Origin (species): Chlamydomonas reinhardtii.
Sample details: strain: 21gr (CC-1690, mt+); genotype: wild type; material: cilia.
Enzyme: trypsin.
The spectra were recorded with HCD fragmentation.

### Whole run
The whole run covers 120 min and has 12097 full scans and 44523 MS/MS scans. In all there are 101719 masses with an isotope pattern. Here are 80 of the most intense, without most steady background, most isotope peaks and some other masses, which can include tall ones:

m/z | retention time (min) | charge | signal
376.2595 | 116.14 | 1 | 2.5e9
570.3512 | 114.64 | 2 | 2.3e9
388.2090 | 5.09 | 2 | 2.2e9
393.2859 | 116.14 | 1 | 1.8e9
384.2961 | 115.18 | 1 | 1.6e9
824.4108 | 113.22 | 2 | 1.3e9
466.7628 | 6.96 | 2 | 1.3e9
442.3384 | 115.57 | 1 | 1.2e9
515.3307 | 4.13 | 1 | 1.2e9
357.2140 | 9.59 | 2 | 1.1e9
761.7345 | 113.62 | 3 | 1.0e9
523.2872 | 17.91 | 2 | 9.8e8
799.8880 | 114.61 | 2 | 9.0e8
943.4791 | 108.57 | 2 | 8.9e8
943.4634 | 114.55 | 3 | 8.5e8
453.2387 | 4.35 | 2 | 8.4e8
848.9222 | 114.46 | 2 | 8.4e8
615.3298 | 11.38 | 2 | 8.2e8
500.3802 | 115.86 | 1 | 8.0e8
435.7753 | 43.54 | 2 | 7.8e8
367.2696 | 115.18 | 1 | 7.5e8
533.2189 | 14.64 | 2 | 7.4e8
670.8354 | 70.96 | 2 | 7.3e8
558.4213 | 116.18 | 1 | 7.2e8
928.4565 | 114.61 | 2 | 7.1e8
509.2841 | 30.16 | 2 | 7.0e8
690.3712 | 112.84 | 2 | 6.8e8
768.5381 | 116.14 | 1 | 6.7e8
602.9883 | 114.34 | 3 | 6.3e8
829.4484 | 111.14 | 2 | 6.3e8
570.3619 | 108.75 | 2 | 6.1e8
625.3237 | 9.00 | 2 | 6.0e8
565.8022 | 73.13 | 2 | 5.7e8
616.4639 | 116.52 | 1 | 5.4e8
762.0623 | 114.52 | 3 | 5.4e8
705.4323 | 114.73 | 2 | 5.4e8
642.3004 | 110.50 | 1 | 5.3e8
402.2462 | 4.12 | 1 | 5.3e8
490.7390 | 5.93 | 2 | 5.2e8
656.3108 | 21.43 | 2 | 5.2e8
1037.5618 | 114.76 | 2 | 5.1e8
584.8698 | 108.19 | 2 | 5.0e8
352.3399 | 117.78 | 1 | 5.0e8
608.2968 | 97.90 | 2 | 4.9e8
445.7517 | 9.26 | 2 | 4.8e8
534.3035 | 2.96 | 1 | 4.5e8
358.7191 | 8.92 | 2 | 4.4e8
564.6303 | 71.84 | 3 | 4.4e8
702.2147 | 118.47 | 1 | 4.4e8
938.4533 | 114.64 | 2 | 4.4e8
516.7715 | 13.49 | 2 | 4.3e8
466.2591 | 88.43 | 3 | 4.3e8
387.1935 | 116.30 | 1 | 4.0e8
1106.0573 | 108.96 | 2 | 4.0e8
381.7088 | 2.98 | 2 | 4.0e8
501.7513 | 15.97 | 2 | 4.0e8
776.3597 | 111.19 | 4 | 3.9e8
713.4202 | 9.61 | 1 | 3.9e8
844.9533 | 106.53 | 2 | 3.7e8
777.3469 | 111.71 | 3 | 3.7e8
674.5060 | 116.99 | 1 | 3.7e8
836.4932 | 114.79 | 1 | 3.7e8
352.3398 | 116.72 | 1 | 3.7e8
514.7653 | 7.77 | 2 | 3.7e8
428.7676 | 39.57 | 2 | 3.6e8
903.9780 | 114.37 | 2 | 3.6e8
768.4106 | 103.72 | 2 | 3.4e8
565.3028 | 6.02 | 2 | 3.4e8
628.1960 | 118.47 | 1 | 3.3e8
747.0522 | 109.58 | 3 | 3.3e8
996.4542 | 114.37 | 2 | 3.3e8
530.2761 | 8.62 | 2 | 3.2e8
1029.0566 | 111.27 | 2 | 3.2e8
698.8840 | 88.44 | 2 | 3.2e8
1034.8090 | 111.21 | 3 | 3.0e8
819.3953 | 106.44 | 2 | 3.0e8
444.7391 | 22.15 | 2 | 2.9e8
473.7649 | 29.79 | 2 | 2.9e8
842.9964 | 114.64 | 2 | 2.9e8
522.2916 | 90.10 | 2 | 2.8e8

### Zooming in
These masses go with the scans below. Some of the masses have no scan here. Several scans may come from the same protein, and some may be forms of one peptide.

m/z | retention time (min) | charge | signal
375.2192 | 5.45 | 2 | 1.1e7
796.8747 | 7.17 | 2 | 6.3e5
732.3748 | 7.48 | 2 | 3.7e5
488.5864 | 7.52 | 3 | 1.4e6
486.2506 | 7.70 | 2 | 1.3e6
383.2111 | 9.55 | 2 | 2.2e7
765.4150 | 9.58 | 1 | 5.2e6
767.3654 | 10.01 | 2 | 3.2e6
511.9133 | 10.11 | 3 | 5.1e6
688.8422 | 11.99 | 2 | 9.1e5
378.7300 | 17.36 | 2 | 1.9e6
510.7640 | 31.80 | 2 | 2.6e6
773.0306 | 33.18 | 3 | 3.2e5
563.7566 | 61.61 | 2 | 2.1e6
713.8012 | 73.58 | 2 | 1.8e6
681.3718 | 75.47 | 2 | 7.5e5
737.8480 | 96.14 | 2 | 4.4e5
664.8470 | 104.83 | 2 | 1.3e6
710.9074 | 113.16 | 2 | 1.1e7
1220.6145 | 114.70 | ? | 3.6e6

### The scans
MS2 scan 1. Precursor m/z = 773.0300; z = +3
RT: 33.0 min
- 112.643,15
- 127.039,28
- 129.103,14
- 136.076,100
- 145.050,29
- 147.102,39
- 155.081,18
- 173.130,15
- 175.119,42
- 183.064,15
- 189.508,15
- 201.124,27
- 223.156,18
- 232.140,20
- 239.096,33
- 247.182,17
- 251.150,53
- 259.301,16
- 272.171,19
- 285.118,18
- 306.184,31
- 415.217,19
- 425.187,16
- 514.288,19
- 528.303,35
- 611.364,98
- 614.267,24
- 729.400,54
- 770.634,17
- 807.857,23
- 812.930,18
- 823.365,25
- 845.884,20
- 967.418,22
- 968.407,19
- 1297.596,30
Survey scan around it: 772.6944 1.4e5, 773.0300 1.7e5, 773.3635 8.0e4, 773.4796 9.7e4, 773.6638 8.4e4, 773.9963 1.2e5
Assignment: no reliable match

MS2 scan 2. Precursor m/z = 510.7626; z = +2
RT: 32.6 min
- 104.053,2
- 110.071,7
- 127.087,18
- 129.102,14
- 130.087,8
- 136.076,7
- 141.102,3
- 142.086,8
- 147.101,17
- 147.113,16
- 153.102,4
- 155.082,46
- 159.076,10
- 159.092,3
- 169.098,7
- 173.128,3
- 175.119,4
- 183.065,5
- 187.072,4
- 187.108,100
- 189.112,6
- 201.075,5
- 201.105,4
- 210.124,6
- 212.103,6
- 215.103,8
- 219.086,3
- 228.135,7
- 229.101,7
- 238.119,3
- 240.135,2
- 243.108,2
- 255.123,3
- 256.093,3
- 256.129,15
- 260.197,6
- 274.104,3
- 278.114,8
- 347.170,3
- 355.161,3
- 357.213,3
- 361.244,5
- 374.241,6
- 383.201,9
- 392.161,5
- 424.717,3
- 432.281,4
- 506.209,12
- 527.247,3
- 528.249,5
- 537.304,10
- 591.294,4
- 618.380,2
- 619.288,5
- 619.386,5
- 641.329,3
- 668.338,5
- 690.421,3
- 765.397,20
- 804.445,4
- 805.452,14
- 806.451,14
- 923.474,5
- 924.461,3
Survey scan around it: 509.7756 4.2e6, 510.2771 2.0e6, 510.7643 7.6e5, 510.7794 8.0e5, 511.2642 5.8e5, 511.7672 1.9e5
Assignment: PGTPMYNIK (confidence 99%)
Protein: Elongation factor Tu, chloroplastic (CHLRE_12g516200v5, A8JHX9)
Explained peaks:
147.113 y1
260.197 y2
374.241 y3
537.304 y4
668.338 y5
765.397 y6
383.201 y6^2
923.474 y8
155.082 b2
256.129 b3
129.102 y1-18
130.087 y1-17
357.213 y3-17
424.717 y7-18^2
238.119 b3-18
127.087 a2
228.135 a3
392.161 PMY internal
506.209 PMYN internal
619.288 PMYNI internal
104.053 immonium M
136.076 immonium Y

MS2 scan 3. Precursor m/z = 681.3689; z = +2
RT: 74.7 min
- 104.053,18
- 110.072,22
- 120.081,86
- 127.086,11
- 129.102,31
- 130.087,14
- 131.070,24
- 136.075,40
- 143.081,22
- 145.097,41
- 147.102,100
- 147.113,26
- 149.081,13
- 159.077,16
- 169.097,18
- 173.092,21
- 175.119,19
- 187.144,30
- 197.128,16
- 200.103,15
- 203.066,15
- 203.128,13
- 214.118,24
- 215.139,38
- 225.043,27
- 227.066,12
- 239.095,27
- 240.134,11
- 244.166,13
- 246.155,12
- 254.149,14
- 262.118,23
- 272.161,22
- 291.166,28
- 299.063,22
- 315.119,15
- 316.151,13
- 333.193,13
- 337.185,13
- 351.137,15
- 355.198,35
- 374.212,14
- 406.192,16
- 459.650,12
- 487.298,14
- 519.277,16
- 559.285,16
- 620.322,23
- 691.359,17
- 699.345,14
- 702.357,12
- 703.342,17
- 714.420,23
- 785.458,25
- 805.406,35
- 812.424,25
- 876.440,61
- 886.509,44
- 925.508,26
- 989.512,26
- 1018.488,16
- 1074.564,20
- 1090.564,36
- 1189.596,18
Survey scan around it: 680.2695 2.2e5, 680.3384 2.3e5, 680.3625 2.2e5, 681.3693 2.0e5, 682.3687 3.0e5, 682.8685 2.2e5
Assignment: TGITLANATLDGSK (confidence 99%)
Protein: Flagellar associated protein (CHLRE_17g740700v5, A8JE79)
Explained peaks:
147.113 y1
291.166 y3
406.192 y4
519.277 y5
620.322 y6
691.359 y7
805.406 y8
876.440 y9
989.512 y10
1090.564 y11
159.077 b2
272.161 b3
129.102 y1-18
130.087 y1-17
254.149 b3-18
355.198 b4-18
244.166 a3

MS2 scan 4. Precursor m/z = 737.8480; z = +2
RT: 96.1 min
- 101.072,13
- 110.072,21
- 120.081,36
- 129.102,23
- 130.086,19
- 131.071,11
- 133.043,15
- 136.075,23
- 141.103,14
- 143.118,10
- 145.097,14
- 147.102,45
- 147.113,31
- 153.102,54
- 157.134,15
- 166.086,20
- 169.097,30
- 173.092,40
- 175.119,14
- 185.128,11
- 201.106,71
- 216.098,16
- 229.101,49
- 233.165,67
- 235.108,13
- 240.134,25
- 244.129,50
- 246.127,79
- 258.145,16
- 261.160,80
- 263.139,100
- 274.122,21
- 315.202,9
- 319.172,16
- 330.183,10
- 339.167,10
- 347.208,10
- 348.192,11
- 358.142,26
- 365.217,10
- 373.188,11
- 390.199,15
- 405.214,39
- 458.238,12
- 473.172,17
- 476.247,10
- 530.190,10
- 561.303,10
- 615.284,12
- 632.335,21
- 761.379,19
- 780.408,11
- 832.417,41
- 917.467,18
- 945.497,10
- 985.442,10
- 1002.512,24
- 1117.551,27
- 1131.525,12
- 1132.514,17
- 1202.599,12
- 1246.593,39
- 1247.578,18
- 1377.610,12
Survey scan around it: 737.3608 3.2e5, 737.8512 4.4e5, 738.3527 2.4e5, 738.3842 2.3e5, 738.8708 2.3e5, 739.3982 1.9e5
Assignment: PMEDGLAEAIESGR (confidence 99%)
Protein: Elongation factor Tu, chloroplastic (CHLRE_12g516200v5, A8JHX9)
Explained peaks:
175.119 y1
319.172 y3
561.303 y5
632.335 y6
761.379 y7
832.417 y8
945.497 y9
1002.512 y10
1117.551 y11
1246.593 y12
229.101 b2
358.142 b3
473.172 b4
530.190 b5
615.284 y12-17^2
201.106 a2

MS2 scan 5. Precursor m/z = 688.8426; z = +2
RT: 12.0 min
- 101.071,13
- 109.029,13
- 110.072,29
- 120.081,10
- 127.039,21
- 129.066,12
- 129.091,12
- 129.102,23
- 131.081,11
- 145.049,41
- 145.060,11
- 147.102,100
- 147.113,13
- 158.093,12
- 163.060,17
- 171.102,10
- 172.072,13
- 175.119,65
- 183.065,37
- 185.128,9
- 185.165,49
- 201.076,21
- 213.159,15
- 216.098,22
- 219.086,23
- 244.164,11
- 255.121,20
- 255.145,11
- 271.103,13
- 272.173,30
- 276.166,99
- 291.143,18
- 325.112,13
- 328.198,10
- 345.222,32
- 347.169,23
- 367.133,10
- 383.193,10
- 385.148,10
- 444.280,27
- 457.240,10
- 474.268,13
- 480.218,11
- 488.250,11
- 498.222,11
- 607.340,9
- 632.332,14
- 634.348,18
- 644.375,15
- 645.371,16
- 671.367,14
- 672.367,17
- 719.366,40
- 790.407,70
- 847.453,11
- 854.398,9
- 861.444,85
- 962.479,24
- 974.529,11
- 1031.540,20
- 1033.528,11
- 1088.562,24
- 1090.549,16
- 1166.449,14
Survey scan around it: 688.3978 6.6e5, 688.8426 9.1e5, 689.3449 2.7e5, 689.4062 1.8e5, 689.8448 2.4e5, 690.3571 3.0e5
Assignment: SAGAGAN[Deamidated]GGVSTTAVR (confidence 95%)
Protein: Uncharacterized protein (CHLRE_06g289600v5, A0A2K3DQB5)
Explained peaks:
175.119 y1
345.222 y3
634.348 y6
847.453 y9
962.479 y10
1033.528 y11
1090.549 y12
216.098 b3
158.093 y1-17
328.198 y3-17
131.081 a2
Probable second peptide in the scan: GGSSGGLAASSATTPR, charge 2, m/z 688.84; its peaks: y2 272.173, y4 474.268, y6 632.332, y7 719.366, y8 790.407, y9 861.444, y10 974.529, y11 1031.540, y12 1088.562

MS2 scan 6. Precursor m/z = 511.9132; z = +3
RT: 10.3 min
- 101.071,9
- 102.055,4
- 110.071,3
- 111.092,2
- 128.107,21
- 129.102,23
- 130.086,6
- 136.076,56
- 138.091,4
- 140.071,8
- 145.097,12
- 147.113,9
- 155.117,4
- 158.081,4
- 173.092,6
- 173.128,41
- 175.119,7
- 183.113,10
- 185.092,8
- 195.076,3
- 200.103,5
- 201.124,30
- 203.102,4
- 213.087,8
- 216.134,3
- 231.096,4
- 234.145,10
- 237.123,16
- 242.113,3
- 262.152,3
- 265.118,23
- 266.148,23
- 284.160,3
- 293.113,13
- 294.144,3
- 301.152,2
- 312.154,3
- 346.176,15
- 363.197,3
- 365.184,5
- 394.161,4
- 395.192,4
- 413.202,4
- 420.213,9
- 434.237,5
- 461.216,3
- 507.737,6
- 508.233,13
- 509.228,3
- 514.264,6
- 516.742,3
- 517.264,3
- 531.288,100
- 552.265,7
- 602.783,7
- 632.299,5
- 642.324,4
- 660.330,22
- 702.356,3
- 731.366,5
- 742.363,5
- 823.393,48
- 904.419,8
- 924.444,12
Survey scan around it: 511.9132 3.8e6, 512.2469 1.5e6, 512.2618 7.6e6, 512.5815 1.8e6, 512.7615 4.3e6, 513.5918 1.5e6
Assignment: ETVTAQSDHTVMSK (confidence 99%)
Protein: Elongation factor Tu, chloroplastic (CHLRE_12g516200v5, A8JHX9)
Explained peaks:
147.113 y1
234.145 y2
365.184 y3
702.356 y6
904.419 y8
516.742 y9^2
552.265 y10^2
602.783 y11^2
231.096 b2
129.102 y1-18
130.086 y1-17
216.134 y2-18
507.737 y9-18^2
508.233 y9-17^2
213.087 b2-18
312.154 b3-18
413.202 b4-18
102.055 a1
203.102 a2
101.071 immonium Q
110.071 immonium H
Probable second peptide in the scan: VTYEPATSR, charge 2, m/z 512.26; its peaks: y1 175.119, b2 201.124, y2 262.152, y3 363.197, y4 434.237, y5 531.288, y6 660.330, y7 823.393, y8 924.444

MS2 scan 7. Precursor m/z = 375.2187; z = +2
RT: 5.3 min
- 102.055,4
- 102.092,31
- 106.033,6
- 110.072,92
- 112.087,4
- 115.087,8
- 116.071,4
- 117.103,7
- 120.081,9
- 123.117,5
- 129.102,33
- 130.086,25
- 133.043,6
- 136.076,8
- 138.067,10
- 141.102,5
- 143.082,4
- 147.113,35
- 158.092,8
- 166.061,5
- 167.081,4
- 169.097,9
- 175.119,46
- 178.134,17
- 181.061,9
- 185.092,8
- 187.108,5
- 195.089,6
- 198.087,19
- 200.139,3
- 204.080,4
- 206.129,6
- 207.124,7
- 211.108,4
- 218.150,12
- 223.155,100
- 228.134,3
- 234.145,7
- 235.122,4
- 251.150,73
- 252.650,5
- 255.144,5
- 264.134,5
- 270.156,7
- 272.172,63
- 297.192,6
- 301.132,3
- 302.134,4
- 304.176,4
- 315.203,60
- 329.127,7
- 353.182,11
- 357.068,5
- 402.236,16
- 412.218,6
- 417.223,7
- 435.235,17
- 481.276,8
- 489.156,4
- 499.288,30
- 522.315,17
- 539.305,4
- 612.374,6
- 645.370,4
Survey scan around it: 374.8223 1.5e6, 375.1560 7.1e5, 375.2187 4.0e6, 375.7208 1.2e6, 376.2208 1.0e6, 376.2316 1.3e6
Assignment: HLPSPAK (confidence 99%)
Protein: Elongation factor Tu, chloroplastic (CHLRE_12g516200v5, A8JHX9)
Explained peaks:
147.113 y1
218.150 y2
315.203 y3
402.236 y4
499.288 y5
612.374 y6
251.150 b2
435.235 b4
129.102 y1-18
130.086 y1-17
200.139 y2-18
297.192 y3-18
481.276 y5-18
417.223 b4-18
223.155 a2
141.102 PA-28 internal
167.081 PS-18 internal
169.097 PA internal
185.092 PS internal
353.182 PSPA internal
110.072 immonium H

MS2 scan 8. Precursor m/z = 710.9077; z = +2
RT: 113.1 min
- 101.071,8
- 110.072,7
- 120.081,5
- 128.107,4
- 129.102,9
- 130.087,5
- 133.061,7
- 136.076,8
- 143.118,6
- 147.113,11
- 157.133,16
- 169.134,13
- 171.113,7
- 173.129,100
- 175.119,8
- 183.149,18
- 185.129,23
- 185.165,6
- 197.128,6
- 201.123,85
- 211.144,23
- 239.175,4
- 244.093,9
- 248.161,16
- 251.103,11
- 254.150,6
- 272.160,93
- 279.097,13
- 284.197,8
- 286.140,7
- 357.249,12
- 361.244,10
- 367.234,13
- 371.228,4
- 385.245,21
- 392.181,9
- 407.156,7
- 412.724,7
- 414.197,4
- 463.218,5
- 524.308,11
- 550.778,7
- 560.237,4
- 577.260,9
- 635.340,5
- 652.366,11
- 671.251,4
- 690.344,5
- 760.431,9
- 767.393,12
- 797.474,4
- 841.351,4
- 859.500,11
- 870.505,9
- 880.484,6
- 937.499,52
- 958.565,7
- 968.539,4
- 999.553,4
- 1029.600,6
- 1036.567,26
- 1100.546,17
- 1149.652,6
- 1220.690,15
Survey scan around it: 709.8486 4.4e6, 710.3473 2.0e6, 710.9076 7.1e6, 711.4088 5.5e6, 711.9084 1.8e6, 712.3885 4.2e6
Assignment: TVALVGLDQYITK (confidence 99%)
Protein: Elongation factor Tu, chloroplastic (CHLRE_12g516200v5, A8JHX9)
Explained peaks:
147.113 y1
248.161 y2
361.244 y3
524.308 y4
652.366 y5
767.393 y6
880.484 y7
937.499 y8
1036.567 y9
1149.652 y10
1220.690 y11
201.123 b2
272.160 b3
385.245 b4
129.102 y1-18
130.087 y1-17
635.340 y5-17
254.150 b3-18
367.234 b4-18
173.129 a2
357.249 a4
143.118 VA-28 internal
157.133 AL-28 internal
171.113 VA internal
185.129 AL internal
244.093 DQ internal
284.197 VAL internal
286.140 GLD internal
407.156 DQY internal
414.197 GLDQ internal
101.071 immonium Q
136.076 immonium Y

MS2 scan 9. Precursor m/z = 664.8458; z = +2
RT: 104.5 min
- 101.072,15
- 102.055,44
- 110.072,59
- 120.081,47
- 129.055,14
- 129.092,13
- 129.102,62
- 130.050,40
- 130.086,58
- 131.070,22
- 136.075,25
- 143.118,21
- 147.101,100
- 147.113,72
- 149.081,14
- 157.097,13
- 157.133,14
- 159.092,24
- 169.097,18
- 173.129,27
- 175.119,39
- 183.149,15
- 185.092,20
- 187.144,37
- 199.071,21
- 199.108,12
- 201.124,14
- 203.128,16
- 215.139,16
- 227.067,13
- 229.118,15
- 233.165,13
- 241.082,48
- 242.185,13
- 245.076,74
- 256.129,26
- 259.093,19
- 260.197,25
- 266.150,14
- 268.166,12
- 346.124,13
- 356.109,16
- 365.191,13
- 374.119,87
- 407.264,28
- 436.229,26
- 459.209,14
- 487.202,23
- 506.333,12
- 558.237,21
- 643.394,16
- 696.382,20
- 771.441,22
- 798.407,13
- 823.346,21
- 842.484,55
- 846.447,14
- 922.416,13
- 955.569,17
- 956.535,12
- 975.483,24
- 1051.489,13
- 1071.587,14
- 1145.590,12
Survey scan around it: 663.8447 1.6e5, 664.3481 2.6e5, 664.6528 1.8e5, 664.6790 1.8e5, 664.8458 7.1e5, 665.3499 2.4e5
Assignment: [Acetyl]-SEDLAQHVFIK (confidence 99%)
Protein: Flagellar associated protein (CHLRE_17g740700v5, A8JE79)
Explained peaks:
147.113 y1
260.197 y2
407.264 y3
506.333 y4
643.394 y5
771.441 y6
842.484 y7
955.569 y8
130.050 b1
259.093 b2
374.119 b3
487.202 b4
558.237 b5
823.346 b7
922.416 b8
129.102 y1-18
130.086 y1-17
242.185 y2-18
241.082 b2-18
356.109 b3-18
1051.489 b9-18
102.055 a1
346.124 a3
459.209 a4
201.124 DL-28 internal
227.067 ED-18 internal
229.118 DL internal
245.076 ED internal
365.191 QHV internal
436.229 AQHV internal
101.072 immonium Q
110.072 immonium H
120.081 immonium F

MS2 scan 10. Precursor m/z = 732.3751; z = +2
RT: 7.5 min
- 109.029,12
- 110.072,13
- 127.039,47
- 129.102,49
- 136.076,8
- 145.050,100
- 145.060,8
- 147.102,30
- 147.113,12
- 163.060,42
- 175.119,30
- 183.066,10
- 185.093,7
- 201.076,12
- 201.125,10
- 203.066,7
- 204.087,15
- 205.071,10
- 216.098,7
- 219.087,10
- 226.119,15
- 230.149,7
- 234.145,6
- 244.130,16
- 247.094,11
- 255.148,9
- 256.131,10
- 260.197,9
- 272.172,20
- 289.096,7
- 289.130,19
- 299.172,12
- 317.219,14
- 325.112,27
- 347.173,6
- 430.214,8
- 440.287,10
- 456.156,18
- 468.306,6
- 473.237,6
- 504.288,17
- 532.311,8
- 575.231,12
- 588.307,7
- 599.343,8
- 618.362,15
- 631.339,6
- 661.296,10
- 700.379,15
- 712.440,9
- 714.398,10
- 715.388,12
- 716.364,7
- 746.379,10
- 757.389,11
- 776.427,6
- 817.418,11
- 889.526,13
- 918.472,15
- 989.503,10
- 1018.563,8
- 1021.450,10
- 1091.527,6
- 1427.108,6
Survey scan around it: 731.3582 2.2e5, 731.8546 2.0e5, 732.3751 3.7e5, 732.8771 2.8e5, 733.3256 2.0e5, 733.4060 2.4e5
Assignment: SDDKELSGKPLM[Oxidation]K (confidence 90%)
Protein: Elongation factor Tu, chloroplastic (CHLRE_12g516200v5, A8JHX9)
Explained peaks:
147.113 y1
504.288 y4
776.427 y7
889.526 y8
1018.563 y9
631.339 y11^2
203.066 b2
575.231 b5
129.102 y1-18
230.149 y2-64
440.287 y4-64
712.440 y7-64
599.343 y11-64^2
700.379 precursor-64^2

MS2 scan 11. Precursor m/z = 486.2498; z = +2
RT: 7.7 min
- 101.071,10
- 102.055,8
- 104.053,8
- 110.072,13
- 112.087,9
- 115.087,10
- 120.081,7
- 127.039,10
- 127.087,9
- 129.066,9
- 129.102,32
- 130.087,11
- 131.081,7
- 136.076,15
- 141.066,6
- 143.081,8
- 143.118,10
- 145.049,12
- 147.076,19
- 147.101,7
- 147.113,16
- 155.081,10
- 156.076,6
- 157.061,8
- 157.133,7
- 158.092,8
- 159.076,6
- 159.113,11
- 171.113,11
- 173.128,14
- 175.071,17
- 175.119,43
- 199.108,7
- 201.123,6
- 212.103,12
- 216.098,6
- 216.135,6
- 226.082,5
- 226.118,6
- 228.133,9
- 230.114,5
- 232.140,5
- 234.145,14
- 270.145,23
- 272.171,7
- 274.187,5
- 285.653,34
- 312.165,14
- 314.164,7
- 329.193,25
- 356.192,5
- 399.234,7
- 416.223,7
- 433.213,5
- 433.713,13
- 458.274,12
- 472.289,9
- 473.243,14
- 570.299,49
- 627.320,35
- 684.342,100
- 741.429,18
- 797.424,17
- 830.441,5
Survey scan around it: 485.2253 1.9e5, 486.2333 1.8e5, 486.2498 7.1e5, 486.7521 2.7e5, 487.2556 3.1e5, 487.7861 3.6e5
Assignment: SSLGGPGSPGR (confidence 99%)
Protein: Uncharacterized protein (CHLRE_06g289600v5, A0A2K3DQB5)
Explained peaks:
175.119 y1
232.140 y2
329.193 y3
416.223 y4
473.243 y5
570.299 y6
285.653 y6^2
627.320 y7
314.164 y7^2
684.342 y8
797.424 y9
175.071 b2
158.092 y1-17
312.165 y3-17
157.061 b2-18
270.145 b3-18
147.076 a2
127.087 GP-28 internal
143.118 LG-28 internal
155.081 GP internal
171.113 LG internal
173.128 SL-28 internal
201.123 SL internal
212.103 GGP internal
228.133 LGG internal
112.087 immonium R-17

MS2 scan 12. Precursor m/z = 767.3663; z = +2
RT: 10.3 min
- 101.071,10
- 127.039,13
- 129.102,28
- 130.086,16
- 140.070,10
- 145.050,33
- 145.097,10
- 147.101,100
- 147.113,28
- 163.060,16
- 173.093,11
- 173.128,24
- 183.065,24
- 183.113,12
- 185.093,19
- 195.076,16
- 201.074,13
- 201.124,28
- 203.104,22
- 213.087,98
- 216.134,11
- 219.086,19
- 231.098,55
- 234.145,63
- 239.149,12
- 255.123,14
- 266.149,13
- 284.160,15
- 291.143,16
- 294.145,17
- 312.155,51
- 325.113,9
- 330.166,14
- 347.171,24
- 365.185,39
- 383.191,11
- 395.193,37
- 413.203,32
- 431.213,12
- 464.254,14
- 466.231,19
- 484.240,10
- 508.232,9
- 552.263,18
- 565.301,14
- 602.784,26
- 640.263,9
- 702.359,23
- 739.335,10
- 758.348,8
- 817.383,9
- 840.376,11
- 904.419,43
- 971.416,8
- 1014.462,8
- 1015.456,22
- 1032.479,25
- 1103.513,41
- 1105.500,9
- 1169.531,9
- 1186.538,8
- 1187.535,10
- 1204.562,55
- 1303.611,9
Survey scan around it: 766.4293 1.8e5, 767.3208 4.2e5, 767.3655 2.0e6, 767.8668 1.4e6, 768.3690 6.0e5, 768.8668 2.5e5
The same neutral mass as scan 6, at another charge and at about the same time. The peaks in common include scan 6's b2, y1, y2, y3, y6, y8, y10^2 and y11^2.
Assignment: ETVTAQSDHTVMSK (confidence 99%)
Protein: Elongation factor Tu, chloroplastic (CHLRE_12g516200v5, A8JHX9)
Explained peaks:
147.113 y1
234.145 y2
365.185 y3
464.254 y4
565.301 y5
702.359 y6
817.383 y7
904.419 y8
1032.479 y9
1103.513 y10
552.263 y10^2
1204.562 y11
602.784 y11^2
231.098 b2
330.166 b3
431.213 b4
129.102 y1-18
130.086 y1-17
216.134 y2-18
347.171 y3-18
1014.462 y9-18
1015.456 y9-17
508.232 y9-17^2
1187.535 y11-17
213.087 b2-18
312.155 b3-18
413.203 b4-18
484.240 b5-18
203.104 a2
145.097 TA-28 internal
173.093 TA internal
173.128 TV-28 internal
183.113 TV-18 internal
201.124 TV internal
101.071 immonium Q

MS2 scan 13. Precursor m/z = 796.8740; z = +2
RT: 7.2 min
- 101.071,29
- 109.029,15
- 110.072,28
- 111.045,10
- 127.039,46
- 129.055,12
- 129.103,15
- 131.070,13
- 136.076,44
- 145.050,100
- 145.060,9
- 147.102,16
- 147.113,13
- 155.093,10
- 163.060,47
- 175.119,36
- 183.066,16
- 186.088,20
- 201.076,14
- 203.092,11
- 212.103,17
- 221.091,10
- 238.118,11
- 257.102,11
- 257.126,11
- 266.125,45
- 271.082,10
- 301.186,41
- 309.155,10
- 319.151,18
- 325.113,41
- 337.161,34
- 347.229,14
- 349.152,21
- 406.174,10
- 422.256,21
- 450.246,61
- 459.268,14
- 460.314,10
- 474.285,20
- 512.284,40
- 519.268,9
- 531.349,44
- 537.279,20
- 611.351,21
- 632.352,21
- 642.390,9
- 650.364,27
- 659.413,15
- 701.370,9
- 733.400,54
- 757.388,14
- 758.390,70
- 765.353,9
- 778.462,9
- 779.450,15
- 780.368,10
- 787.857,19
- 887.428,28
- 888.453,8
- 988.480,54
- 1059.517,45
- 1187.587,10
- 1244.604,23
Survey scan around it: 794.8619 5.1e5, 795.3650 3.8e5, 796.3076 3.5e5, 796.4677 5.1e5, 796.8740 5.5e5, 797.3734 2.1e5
Assignment: YGQGQATEGGGQGQVR (confidence 99%)
Protein: Uncharacterized protein (CHLRE_06g289600v5, A0A2K3DQB5)
Explained peaks:
175.119 y1
459.268 y4
701.370 y7
758.390 y8
887.428 y9
988.480 y10
1059.517 y11
1187.587 y12
1244.604 y13
221.091 b2
349.152 b3
406.174 b4
257.126 GQA internal
101.071 immonium Q
136.076 immonium Y

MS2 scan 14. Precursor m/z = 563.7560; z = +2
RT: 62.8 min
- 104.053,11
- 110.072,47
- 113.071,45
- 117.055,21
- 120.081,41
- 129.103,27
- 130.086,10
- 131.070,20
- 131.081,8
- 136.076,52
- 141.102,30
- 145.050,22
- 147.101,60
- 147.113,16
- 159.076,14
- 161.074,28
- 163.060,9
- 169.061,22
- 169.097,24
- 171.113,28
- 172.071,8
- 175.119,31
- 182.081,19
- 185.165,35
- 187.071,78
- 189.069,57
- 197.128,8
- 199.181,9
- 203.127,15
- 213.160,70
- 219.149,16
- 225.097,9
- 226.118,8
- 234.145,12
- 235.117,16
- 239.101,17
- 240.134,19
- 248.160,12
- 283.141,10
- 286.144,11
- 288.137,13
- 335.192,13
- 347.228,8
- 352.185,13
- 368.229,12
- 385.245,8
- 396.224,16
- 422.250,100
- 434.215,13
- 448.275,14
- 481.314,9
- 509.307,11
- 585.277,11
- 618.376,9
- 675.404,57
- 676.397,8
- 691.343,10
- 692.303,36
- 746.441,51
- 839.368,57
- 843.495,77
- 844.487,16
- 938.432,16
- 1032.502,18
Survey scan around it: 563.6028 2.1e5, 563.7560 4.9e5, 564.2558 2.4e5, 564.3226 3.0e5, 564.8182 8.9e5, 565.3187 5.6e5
Assignment: GMVFEEMQR (confidence 98%)
Protein: Elongation factor Tu, chloroplastic (CHLRE_12g516200v5, A8JHX9)
Explained peaks:
175.119 y1
434.215 y3
692.303 y5
839.368 y6
938.432 y7
189.069 b2
288.137 b3
161.074 a2
104.053 immonium M
120.081 immonium F

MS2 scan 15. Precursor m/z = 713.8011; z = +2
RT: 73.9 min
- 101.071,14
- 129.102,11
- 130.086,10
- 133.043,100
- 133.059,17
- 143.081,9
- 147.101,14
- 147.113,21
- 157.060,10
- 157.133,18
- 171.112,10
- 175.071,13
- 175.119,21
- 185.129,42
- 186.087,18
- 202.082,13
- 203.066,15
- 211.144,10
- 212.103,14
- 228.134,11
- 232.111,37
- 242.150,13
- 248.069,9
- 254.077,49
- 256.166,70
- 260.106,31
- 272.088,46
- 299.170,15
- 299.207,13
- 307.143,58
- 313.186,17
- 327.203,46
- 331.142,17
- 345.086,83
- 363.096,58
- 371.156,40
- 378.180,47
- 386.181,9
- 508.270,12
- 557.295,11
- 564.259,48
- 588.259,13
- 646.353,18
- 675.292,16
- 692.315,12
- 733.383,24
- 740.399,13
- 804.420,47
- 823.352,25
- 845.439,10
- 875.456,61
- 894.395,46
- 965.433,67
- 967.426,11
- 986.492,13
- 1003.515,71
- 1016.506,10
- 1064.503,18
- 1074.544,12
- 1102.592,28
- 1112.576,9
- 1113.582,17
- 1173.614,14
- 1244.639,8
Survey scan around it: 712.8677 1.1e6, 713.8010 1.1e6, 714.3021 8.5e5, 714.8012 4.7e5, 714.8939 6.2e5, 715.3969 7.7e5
Assignment: DSC[Carbamidomethyl]VAAMQWAC[Carbamidomethyl]K (confidence 99%)
Protein: Elongation factor Tu, chloroplastic (CHLRE_12g516200v5, A8JHX9)
Explained peaks:
147.113 y1
307.143 y2
378.180 y3
564.259 y4
692.315 y5
823.352 y6
894.395 y7
965.433 y8
1064.503 y9
203.066 b2
363.096 b3
129.102 y1-18
130.086 y1-17
675.292 y5-17
345.086 b3-18
175.071 a2
242.150 VAA internal
331.142 C[Carbamidomethyl]VA internal
386.181 QWA internal
101.071 immonium Q
133.043 immonium C(cam)

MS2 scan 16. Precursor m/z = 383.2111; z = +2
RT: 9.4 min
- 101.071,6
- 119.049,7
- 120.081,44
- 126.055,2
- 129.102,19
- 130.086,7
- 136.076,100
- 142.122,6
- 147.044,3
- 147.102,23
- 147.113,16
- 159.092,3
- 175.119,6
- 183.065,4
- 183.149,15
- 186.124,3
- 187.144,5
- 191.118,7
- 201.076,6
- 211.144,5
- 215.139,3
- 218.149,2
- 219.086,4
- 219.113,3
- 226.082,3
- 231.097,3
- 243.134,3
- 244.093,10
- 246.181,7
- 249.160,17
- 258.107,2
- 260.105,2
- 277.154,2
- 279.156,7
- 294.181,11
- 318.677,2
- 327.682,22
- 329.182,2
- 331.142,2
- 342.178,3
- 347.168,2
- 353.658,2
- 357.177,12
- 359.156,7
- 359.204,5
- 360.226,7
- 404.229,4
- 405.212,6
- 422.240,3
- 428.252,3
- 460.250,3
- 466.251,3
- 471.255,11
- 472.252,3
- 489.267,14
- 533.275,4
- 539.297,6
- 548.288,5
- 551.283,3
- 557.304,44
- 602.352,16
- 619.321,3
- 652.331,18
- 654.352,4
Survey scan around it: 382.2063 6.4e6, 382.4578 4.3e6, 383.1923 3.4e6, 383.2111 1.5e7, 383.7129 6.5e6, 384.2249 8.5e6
Assignment: YLEAAAK (confidence 98%)
Protein: P-type Cu(+) transporter (CHLRE_16g682369v5, A0A2K3CU24)
Explained peaks:
147.113 y1
218.149 y2
360.226 y4
489.267 y5
602.352 y6
277.154 b2
129.102 y1-18
130.086 y1-17
471.255 y5-18
249.160 a2
136.076 immonium Y

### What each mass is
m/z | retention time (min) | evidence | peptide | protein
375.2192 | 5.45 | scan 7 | HLPSPAK | Elongation factor Tu, chloroplastic (A8JHX9)
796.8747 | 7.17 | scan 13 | YGQGQATEGGGQGQVR | Uncharacterized protein (A0A2K3DQB5)
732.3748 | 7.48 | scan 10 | SDDKELSGKPLM[Oxidation]K | Elongation factor Tu, chloroplastic (A8JHX9)
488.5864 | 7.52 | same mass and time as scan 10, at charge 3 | SDDKELSGKPLM[Oxidation]K | Elongation factor Tu, chloroplastic (A8JHX9)
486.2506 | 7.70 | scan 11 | SSLGGPGSPGR | Uncharacterized protein (A0A2K3DQB5)
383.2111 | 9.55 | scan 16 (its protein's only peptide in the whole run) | YLEAAAK | P-type Cu(+) transporter (A0A2K3CU24) (rests on one peptide)
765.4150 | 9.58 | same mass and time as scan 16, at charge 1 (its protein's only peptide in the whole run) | YLEAAAK | P-type Cu(+) transporter (A0A2K3CU24) (rests on one peptide)
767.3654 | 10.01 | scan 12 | ETVTAQSDHTVMSK | Elongation factor Tu, chloroplastic (A8JHX9)
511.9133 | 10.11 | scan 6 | ETVTAQSDHTVMSK | Elongation factor Tu, chloroplastic (A8JHX9)
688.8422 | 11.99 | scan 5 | SAGAGAN[Deamidated]GGVSTTAVR | Uncharacterized protein (A0A2K3DQB5)
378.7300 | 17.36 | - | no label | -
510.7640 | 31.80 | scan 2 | PGTPMYNIK | Elongation factor Tu, chloroplastic (A8JHX9)
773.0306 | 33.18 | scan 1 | no label | -
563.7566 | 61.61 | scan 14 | GMVFEEMQR | Elongation factor Tu, chloroplastic (A8JHX9)
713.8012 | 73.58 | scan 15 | DSC[Carbamidomethyl]VAAMQWAC[Carbamidomethyl]K | Elongation factor Tu, chloroplastic (A8JHX9)
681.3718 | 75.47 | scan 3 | TGITLANATLDGSK | Flagellar associated protein (A8JE79)
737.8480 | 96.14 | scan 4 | PMEDGLAEAIESGR | Elongation factor Tu, chloroplastic (A8JHX9)
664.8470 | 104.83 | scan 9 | [Acetyl]-SEDLAQHVFIK | Flagellar associated protein (A8JE79)
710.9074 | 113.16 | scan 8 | TVALVGLDQYITK | Elongation factor Tu, chloroplastic (A8JHX9)
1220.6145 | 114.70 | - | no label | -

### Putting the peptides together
- Scans 2, 4, 6, 7, 8, 10, 12, 14 and 15: 8 peptides of Elongation factor Tu, chloroplastic (CHLRE_12g516200v5, A8JHX9). These scans cover residues 309-321, 341-347, 453-465, 568-581, 595-608, 664-675 and 755-772 of its 845 residues.
- Scans 3 and 9: 2 peptides of Flagellar associated protein (CHLRE_17g740700v5, A8JE79). These scans cover residues 2-12 and 19-32 of its 133 residues.
- Scans 5, 11 and 13: 3 peptides of Uncharacterized protein (CHLRE_06g289600v5, A0A2K3DQB5). These scans cover residues 69-84, 467-477 and 481-496 of its 1851 residues.